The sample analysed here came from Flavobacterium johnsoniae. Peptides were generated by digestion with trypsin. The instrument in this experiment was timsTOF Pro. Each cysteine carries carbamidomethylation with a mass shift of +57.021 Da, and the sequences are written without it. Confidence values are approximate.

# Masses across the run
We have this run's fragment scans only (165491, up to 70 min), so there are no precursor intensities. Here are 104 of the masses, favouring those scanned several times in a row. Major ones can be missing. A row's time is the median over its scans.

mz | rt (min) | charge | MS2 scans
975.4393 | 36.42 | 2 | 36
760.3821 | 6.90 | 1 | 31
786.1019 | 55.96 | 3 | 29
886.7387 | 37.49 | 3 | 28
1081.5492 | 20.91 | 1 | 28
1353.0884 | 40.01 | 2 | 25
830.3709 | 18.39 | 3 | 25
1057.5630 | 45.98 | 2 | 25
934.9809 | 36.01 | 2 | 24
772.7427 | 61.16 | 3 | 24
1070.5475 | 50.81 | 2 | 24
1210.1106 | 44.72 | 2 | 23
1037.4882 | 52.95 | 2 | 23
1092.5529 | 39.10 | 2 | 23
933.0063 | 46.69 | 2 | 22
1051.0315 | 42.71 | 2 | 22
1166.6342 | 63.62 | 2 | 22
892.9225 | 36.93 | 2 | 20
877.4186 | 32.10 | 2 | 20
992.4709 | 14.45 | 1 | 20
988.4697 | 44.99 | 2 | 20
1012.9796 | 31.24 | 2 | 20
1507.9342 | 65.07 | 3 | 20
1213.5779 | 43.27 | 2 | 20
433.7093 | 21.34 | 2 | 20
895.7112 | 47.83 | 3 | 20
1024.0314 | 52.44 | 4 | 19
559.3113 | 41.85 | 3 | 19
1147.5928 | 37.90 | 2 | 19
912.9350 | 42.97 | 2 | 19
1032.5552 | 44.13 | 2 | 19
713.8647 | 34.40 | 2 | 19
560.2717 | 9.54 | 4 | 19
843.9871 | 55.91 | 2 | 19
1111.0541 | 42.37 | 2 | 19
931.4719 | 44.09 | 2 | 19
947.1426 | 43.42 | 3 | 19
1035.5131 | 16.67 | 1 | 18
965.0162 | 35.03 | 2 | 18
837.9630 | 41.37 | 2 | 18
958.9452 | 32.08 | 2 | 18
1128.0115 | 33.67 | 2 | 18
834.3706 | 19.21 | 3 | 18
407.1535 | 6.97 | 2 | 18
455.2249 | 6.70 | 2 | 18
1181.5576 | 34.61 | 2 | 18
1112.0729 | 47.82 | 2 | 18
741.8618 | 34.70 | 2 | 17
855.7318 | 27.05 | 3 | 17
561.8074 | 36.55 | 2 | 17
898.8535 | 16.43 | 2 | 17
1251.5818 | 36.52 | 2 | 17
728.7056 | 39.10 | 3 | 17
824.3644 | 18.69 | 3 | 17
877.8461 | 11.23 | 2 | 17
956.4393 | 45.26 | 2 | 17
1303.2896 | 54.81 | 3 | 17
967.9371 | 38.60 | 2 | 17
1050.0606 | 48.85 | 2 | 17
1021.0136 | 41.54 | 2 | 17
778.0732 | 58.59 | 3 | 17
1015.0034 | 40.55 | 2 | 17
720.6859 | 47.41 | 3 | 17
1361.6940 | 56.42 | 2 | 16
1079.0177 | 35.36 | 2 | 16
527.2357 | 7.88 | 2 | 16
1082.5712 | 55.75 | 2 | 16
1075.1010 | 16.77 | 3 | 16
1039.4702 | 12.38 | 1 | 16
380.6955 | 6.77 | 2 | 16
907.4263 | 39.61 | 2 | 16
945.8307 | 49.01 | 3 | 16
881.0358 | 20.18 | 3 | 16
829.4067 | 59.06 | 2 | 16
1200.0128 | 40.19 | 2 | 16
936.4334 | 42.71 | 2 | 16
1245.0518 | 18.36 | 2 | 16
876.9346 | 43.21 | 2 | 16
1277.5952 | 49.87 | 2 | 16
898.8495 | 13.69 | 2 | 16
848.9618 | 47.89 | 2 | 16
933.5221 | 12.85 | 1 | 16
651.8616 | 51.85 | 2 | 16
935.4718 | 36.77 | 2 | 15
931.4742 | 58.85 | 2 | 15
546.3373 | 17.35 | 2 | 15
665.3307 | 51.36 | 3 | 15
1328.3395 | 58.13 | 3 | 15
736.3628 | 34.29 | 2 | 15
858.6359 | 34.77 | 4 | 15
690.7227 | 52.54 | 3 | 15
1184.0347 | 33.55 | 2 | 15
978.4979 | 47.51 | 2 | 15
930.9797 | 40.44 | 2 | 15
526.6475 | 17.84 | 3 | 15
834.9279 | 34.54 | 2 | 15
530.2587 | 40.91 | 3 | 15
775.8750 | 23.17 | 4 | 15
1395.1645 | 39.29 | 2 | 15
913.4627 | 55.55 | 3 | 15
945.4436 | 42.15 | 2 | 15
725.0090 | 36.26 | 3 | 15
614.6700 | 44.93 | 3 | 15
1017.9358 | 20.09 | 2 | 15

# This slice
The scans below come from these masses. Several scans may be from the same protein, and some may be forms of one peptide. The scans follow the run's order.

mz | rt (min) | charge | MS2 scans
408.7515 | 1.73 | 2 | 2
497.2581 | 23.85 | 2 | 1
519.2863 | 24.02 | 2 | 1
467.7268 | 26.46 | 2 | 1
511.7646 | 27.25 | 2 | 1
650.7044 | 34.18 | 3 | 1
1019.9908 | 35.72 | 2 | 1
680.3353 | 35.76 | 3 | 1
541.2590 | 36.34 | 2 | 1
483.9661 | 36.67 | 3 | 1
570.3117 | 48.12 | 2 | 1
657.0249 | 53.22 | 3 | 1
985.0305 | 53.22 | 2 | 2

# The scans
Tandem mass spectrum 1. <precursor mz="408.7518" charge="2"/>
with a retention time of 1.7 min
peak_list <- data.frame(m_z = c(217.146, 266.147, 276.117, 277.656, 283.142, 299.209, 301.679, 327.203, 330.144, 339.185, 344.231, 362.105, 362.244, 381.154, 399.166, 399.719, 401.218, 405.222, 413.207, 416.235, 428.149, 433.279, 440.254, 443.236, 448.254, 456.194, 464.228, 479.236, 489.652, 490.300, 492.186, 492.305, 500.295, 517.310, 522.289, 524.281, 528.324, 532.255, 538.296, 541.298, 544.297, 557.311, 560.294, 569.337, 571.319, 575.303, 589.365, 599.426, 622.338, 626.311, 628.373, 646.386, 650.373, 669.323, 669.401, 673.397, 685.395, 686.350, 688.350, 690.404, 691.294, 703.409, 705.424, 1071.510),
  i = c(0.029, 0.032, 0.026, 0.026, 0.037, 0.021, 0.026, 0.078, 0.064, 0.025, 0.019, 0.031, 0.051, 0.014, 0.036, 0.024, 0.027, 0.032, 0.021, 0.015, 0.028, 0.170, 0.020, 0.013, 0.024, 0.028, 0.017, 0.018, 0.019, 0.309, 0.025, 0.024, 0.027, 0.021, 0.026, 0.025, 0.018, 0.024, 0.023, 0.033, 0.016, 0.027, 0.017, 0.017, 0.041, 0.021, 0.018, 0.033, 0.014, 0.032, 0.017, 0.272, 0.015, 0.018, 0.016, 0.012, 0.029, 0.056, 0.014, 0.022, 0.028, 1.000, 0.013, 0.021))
Peak labels: y4(2+) 217.146, a4 299.209, b4 327.203, y3-H2O 344.231, y3 362.244, y4 433.279, y5 490.300, b7-H2O 524.281, y6 589.365, y7-H2O 628.373, y7 646.386, y8-H2O 685.395, y8 703.409
Sequence: LGGVGASKK, secure
From: Lipid-A-disaccharide synthase (SAMN05444388_101514, A0A1M6QS95)

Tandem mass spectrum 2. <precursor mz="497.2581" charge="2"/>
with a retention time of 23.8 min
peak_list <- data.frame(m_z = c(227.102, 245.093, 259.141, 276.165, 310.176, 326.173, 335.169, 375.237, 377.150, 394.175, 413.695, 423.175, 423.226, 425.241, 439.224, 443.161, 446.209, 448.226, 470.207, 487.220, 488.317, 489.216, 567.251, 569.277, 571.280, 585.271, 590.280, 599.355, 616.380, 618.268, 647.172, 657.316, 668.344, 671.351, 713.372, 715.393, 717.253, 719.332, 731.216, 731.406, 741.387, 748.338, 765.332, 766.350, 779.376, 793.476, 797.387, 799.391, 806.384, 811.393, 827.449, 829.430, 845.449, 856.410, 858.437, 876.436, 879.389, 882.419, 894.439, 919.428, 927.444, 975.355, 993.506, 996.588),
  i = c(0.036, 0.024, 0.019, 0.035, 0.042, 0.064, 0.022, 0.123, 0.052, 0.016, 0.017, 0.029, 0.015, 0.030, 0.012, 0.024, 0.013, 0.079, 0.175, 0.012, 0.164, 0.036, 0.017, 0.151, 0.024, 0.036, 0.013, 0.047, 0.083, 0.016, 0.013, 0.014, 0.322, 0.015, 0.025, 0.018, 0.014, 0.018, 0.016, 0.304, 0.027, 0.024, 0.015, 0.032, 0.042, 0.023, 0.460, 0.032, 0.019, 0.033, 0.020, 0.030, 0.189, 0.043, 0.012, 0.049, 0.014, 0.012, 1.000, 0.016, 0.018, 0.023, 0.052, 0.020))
Peak labels: internal PE 227.102, y2 310.176, b3 326.173, b4 425.241, y3 470.207, y4 569.277, internal PEVVC 585.271, y5 668.344, internal PEVVCY 748.338, y6-H2O 779.376, y6 797.387, y7-H2O 876.436, y7 894.439, p 993.506
Sequence: VPEVVCYK, secure
From: Lipid-A-disaccharide synthase (SAMN05444388_101514, A0A1M6QS95)
Apparently also in the isolation window: FNDQLVTR/2 at m/z 496.76, with y2 276.165, y3 375.237, y4 488.317, y5 616.380, y6 731.406, y7 845.449

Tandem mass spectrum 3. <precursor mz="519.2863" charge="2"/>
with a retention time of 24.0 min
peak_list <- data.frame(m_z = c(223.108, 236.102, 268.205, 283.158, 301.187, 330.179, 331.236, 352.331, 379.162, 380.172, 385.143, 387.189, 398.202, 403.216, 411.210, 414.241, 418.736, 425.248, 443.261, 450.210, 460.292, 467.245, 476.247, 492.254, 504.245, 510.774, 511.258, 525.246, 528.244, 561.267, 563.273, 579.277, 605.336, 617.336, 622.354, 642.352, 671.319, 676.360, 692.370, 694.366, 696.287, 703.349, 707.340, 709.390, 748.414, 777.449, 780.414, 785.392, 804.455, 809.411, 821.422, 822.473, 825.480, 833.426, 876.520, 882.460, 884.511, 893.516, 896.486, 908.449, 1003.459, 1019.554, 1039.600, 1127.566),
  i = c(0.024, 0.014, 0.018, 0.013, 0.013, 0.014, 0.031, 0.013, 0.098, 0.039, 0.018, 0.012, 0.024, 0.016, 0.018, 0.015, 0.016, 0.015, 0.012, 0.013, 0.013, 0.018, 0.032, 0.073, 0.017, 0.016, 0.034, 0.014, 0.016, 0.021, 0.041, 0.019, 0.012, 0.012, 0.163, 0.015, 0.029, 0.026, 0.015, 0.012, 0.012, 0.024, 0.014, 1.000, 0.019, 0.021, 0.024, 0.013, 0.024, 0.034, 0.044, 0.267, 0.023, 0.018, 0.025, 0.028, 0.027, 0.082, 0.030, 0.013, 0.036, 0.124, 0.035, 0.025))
Peak labels: y3 331.236, internal SYQ 379.162, b5-H2O 398.202, p-NH3(2+) 510.774, b6-H2O 561.267, b6 579.277, y5-NH3 605.336, y5 622.354, y6-NH3 692.370, b7 707.340, y6 709.390, y7-H2O 804.455, y7 822.473, y8 893.516
Sequence: GSAISYQIAK, secure
From: Lipid-A-disaccharide synthase (SAMN05444388_101514, A0A1M6QS95)

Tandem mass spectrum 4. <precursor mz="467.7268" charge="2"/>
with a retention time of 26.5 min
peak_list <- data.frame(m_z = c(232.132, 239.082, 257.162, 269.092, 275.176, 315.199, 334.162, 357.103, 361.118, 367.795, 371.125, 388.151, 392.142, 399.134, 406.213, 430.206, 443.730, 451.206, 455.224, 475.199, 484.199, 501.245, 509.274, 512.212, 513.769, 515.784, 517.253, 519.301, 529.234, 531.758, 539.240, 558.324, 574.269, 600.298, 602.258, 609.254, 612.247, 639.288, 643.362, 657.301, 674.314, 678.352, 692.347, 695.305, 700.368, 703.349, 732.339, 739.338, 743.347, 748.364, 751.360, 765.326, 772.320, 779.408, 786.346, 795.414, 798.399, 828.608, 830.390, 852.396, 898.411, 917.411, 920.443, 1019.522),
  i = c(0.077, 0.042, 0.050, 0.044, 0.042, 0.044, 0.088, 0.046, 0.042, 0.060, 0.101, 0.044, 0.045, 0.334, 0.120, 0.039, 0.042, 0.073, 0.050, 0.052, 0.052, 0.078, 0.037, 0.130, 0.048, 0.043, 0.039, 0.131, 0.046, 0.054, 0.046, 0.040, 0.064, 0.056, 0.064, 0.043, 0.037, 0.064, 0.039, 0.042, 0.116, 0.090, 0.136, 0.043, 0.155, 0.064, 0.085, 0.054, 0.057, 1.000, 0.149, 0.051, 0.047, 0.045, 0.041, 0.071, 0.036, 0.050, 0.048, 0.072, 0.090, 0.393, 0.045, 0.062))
Peak labels: y2-H2O 257.162, y2 275.176, y3 406.213, a5 501.245, y4 519.301, b5 529.234, y6-NH3 674.314, y7 748.364
Sequence: WGGDLMQK, probable
From: Lipid-A-disaccharide synthase (SAMN05444388_101514, A0A1M6QS95)

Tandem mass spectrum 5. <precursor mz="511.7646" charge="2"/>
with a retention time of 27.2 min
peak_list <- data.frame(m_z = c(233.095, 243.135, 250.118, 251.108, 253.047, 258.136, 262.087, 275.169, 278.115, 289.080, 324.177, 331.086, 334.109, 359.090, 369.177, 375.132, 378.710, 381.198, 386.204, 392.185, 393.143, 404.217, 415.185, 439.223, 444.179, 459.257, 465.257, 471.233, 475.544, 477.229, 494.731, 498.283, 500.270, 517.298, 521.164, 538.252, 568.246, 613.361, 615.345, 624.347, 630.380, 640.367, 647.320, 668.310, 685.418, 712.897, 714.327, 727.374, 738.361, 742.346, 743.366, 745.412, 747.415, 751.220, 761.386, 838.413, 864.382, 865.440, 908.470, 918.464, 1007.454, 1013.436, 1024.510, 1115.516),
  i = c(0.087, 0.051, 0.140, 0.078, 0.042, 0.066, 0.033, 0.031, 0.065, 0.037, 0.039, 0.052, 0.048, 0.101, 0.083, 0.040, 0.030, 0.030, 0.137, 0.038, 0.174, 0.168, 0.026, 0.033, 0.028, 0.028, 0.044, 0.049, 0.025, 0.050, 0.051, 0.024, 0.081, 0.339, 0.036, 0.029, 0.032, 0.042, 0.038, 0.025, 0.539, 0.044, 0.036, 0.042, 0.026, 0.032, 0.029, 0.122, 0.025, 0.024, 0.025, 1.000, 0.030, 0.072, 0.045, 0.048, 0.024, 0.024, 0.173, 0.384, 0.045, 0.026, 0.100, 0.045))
Peak labels: internal LE 243.135, a2 250.118, y2 275.169, b2 278.115, b3-H2O 375.132, y3-H2O 386.204, internal YDI 392.185, b3 393.143, y3 404.217, y4-NH3 500.270, y4 517.298, y5-NH3 613.361, y5 630.380, y6 745.412, y7 908.470
Sequence: NYDILEQK, secure
From: Lipid-A-disaccharide synthase (SAMN05444388_101514, A0A1M6QS95)

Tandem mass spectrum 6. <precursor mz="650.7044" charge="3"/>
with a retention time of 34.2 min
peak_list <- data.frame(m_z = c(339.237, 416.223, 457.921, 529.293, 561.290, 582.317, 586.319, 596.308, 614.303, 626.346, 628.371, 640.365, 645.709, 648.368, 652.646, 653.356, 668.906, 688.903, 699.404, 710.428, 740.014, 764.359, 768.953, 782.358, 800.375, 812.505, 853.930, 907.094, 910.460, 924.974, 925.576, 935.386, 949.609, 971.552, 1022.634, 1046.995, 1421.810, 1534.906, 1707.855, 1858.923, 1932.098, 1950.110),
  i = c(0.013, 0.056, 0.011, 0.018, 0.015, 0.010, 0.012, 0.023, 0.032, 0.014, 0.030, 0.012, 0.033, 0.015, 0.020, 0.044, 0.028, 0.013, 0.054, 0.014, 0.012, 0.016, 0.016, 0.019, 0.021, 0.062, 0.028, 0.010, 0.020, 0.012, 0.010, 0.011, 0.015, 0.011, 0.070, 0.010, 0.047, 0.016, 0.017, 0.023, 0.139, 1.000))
Peak labels: internal KPI 339.237, y4 416.223, b10-NH3(2+) 561.290, a5 586.319, b5-H2O 596.308, b5 614.303, b11(2+) 626.346, y6 628.371, b12-NH3(2+) 653.356, y13(2+) 668.906, y7 699.404, b7-H2O 782.358, b7 800.375, y8 812.505, b8-H2O 910.460, y9 925.576, y10 1022.634, b13 1421.810, b14 1534.906
Sequence: EENKLGEKPIIAVLPGSR, secure
From: Lipid-A-disaccharide synthase (SAMN05444388_101514, A0A1M6QS95)

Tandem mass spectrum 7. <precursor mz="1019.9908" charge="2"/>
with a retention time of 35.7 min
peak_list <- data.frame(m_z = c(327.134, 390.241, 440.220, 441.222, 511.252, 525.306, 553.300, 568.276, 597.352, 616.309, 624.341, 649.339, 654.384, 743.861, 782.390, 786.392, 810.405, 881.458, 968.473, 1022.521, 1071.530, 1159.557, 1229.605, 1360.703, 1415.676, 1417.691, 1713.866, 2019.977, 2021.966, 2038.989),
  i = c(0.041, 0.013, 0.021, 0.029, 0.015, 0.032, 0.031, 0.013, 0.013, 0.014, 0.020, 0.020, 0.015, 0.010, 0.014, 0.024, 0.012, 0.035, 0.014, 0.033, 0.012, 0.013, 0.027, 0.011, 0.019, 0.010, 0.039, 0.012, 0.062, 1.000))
Peak labels: b2 327.134, b3 440.220, a4 525.306, b4 553.300, b5 624.341, y6 649.339, y15(2+) 743.861, y7 786.392, b7 810.405, y8-H2O 881.458, b9 968.473, y10 1071.530, y12 1229.605, y14 1415.676, p 2038.989
Sequence: YYIIAGEASGDLHGSNLMK, probable
From: Lipid-A-disaccharide synthase (SAMN05444388_101514, A0A1M6QS95)

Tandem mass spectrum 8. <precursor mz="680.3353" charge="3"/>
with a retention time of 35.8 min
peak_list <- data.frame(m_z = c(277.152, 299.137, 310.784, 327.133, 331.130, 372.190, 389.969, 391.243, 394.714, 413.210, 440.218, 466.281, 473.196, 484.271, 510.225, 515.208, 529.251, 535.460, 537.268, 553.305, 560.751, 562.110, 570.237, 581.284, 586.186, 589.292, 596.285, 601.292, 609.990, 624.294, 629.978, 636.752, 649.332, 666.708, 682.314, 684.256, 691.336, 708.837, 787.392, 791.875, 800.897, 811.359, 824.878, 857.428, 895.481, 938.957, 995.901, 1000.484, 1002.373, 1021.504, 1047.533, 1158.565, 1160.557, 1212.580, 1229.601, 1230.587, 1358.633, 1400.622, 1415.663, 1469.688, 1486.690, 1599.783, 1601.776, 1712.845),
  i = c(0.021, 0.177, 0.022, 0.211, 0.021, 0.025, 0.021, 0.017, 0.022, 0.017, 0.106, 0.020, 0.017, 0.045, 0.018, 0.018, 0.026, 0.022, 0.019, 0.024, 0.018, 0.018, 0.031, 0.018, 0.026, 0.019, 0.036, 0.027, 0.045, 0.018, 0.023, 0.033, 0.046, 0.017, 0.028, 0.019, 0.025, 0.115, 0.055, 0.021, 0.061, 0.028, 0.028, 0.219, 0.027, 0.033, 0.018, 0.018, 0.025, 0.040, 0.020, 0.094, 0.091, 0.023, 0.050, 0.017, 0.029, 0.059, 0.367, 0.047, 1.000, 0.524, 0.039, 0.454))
The same neutral mass as scan 7, at another charge and at about the same time. Shared peaks include scan 7's b2, b3, b4, y6, y12 and y14.
Peak labels: internal YI 277.152, a2 299.137, b2 327.133, internal GSNL 372.190, y3 391.243, b3 440.218, b4 553.305, y6 649.332, y16-NH3(2+) 791.875, b16(2+) 824.878, y11 1158.565, y12-NH3 1212.580, y12 1229.601, y13 1358.633, y14 1415.663, y15-NH3 1469.688, y15 1486.690, y16 1599.783, y17 1712.845
Sequence: YYIIAGEASGDLHGSNLMK, secure
From: Lipid-A-disaccharide synthase (SAMN05444388_101514, A0A1M6QS95)

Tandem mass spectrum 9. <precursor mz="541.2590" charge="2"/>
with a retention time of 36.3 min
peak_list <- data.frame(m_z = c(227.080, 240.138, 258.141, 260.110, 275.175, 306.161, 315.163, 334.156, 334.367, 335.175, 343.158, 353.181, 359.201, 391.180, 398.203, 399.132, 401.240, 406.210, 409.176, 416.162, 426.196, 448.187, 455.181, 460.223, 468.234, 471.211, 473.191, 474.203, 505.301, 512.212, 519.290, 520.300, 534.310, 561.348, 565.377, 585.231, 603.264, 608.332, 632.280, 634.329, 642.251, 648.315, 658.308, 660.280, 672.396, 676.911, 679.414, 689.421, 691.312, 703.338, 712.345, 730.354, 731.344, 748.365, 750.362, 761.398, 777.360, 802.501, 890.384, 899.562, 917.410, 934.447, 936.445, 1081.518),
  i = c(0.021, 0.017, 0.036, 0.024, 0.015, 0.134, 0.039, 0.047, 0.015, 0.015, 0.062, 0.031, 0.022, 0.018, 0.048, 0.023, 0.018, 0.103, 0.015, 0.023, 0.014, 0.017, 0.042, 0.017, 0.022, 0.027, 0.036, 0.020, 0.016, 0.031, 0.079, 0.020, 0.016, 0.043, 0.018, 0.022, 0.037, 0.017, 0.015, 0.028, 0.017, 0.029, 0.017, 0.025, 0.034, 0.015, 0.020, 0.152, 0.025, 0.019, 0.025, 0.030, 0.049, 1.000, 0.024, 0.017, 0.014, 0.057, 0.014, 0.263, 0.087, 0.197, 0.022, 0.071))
Against scan 4, this peptide measures about 147.06 Da heavier. Shared peaks include scan 4's y2, y3, y4 and y7.
Peak labels: y2-NH3 258.141, y2 275.175, a2 306.161, b2 334.156, b3 391.180, y3 406.210, y4 519.290, y5 634.329, b6-H2O 658.308, y7-H2O 730.354, y7-NH3 731.344, y7 748.365, b8-H2O 917.410, y8 934.447, p 1081.518
Sequence: FWGGDLMQK, secure
From: Lipid-A-disaccharide synthase (SAMN05444388_101514, A0A1M6QS95)

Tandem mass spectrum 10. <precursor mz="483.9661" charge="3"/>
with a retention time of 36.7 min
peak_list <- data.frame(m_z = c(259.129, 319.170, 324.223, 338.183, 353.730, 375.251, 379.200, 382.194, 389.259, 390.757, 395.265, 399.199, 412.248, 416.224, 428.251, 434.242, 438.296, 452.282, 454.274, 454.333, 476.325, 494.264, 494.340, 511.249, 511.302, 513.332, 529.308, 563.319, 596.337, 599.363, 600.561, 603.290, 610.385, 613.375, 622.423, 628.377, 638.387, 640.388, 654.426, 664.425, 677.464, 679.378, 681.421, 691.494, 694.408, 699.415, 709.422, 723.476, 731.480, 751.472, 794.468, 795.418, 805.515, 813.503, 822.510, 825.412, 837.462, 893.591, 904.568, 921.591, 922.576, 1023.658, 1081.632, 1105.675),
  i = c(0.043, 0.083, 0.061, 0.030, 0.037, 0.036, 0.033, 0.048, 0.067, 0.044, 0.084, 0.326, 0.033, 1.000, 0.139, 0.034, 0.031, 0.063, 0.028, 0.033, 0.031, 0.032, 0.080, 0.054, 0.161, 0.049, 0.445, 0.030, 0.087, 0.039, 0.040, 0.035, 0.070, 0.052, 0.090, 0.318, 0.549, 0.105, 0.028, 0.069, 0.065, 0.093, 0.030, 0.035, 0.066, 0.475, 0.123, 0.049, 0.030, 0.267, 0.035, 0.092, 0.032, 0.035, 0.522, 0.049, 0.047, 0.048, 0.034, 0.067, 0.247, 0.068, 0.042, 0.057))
Against scan 6, this peptide measures about 500.21 Da lighter. Shared peaks include that scan's y4, y6 and y7.
Peak labels: y3 319.170, internal PIIA 395.265, y4-NH3 399.199, y4 416.224, b4 428.251, b9-H2O(2+) 452.282, y5-H2O 511.302, y5 529.308, y6 628.377, b6 638.387, y12(2+) 640.388, y7 699.415, a7 723.476, b7 751.472, b8 822.510
Sequence: LGEKPIIAVLPGSR, secure
From: Lipid-A-disaccharide synthase (SAMN05444388_101514, A0A1M6QS95)

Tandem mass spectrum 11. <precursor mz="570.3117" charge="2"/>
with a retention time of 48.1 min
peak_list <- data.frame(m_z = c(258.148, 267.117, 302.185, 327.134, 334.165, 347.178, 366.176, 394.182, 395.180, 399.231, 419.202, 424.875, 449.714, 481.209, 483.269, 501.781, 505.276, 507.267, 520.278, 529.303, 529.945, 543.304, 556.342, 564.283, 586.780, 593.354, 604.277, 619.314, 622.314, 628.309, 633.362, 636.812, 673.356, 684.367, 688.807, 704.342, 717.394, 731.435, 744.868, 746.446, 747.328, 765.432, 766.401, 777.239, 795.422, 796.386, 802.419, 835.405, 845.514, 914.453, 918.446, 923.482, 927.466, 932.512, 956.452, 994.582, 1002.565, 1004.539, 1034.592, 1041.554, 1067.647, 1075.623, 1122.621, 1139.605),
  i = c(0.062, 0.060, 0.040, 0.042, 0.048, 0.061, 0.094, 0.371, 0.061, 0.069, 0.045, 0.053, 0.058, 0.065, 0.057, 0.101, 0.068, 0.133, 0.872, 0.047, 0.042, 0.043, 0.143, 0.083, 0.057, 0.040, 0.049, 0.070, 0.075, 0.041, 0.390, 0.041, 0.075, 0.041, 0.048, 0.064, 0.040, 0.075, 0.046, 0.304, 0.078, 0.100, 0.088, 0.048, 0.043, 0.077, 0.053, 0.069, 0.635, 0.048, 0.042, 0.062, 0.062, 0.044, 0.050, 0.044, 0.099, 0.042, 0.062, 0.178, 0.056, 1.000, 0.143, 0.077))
Peak labels: y2-H2O 258.148, a2 267.117, b3 394.182, b4 507.267, y4 520.278, y5 633.362, y6 746.446, y7 845.514
Sequence: M(+15.99)FVILPFEK, secure
From: Lipid-A-disaccharide synthase (SAMN05444388_101514, A0A1M6QS95)

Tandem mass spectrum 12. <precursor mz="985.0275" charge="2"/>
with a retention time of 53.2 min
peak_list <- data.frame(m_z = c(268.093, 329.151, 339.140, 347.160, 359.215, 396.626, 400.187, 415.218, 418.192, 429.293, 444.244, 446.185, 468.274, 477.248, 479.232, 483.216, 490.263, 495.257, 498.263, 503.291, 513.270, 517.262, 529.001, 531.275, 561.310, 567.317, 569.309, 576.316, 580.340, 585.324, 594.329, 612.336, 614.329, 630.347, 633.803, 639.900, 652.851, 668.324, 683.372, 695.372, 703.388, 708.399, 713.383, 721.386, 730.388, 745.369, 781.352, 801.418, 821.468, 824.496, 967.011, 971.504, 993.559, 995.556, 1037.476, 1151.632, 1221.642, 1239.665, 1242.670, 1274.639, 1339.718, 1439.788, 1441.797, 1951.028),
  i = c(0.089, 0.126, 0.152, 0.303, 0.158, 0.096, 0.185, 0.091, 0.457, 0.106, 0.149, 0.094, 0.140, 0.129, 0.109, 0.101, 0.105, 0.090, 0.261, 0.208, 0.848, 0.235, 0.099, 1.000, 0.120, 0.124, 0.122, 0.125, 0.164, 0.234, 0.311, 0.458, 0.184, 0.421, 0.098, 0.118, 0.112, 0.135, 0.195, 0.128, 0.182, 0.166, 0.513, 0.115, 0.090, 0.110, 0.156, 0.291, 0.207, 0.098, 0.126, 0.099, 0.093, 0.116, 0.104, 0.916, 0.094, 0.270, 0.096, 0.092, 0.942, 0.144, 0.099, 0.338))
Peak labels: b4-H2O 329.151, b4 347.160, b5-H2O 400.187, internal ATLE 415.218, b5 418.192, b6-H2O 513.270, b6 531.275, y11-H2O(2+) 567.317, y11(2+) 576.316, b7-H2O 612.336, b7 630.347, y6 708.399, b8-H2O 713.383, y7 821.468, y9 993.559, y11 1151.632, y12-NH3 1221.642, y13 1339.718
Sequence: SSTAALVTSGTATLETALFK, probable
From: Lipid-A-disaccharide synthase (SAMN05444388_101514, A0A1M6QS95)

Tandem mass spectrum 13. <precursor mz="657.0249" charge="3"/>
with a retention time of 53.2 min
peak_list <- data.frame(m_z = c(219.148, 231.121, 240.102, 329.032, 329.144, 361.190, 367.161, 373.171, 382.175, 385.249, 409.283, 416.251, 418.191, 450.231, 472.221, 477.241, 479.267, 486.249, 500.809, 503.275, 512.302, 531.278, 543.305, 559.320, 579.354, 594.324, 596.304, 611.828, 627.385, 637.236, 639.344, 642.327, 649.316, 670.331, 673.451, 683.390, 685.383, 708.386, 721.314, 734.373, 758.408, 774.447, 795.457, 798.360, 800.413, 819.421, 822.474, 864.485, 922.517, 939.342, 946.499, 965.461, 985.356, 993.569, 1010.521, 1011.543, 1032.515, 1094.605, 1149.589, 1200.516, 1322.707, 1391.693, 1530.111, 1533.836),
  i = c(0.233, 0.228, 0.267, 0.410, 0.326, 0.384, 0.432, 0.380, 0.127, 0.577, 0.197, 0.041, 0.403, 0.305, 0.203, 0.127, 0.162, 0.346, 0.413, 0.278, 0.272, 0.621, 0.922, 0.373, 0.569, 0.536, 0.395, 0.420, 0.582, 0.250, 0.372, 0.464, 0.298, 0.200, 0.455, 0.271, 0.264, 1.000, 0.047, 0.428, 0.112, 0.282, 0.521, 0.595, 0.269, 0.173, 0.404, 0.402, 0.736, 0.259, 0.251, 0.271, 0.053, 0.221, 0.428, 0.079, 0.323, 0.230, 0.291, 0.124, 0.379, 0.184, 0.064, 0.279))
The same neutral mass as scan 12, in a different charge state and at about the same time. Shared peaks include that scan's b5, b6, y6 and y9.
Peak labels: b4-H2O 329.144, b5 418.191, b6 531.278, y5 579.354, y6 708.386, b9-H2O 800.413, y8 922.517, y9 993.569, y10 1094.605, y13-NH3 1322.707, y15-H2O 1533.836
Sequence: SSTAALVTSGTATLETALFK, probable
From: Lipid-A-disaccharide synthase (SAMN05444388_101514, A0A1M6QS95)

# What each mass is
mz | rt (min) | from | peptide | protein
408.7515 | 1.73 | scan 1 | LGGVGASKK | Lipid-A-disaccharide synthase (A0A1M6QS95)
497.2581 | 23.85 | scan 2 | VPEVVCYK | Lipid-A-disaccharide synthase (A0A1M6QS95)
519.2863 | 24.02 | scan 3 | GSAISYQIAK | Lipid-A-disaccharide synthase (A0A1M6QS95)
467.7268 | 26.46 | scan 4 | WGGDLMQK | Lipid-A-disaccharide synthase (A0A1M6QS95)
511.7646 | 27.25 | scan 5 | NYDILEQK | Lipid-A-disaccharide synthase (A0A1M6QS95)
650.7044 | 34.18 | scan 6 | EENKLGEKPIIAVLPGSR | Lipid-A-disaccharide synthase (A0A1M6QS95)
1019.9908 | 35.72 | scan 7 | YYIIAGEASGDLHGSNLMK | Lipid-A-disaccharide synthase (A0A1M6QS95)
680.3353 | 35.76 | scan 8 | YYIIAGEASGDLHGSNLMK | Lipid-A-disaccharide synthase (A0A1M6QS95)
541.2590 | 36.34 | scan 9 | FWGGDLMQK | Lipid-A-disaccharide synthase (A0A1M6QS95)
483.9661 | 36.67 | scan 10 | LGEKPIIAVLPGSR | Lipid-A-disaccharide synthase (A0A1M6QS95)
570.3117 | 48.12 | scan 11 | M(+15.99)FVILPFEK | Lipid-A-disaccharide synthase (A0A1M6QS95)
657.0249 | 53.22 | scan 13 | SSTAALVTSGTATLETALFK | Lipid-A-disaccharide synthase (A0A1M6QS95)
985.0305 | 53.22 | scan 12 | SSTAALVTSGTATLETALFK | Lipid-A-disaccharide synthase (A0A1M6QS95)

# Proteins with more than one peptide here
- Scans 1, 2, 3, 4, 5, 6, 7, 8, 9, 10, 11, 12 and 13: 11 peptides of Lipid-A-disaccharide synthase (SAMN05444388_101514, A0A1M6QS95). These scans cover residues 3-21, 34-42, 137-145, 180-197, 255-292 and 344-360 of its 371 residues.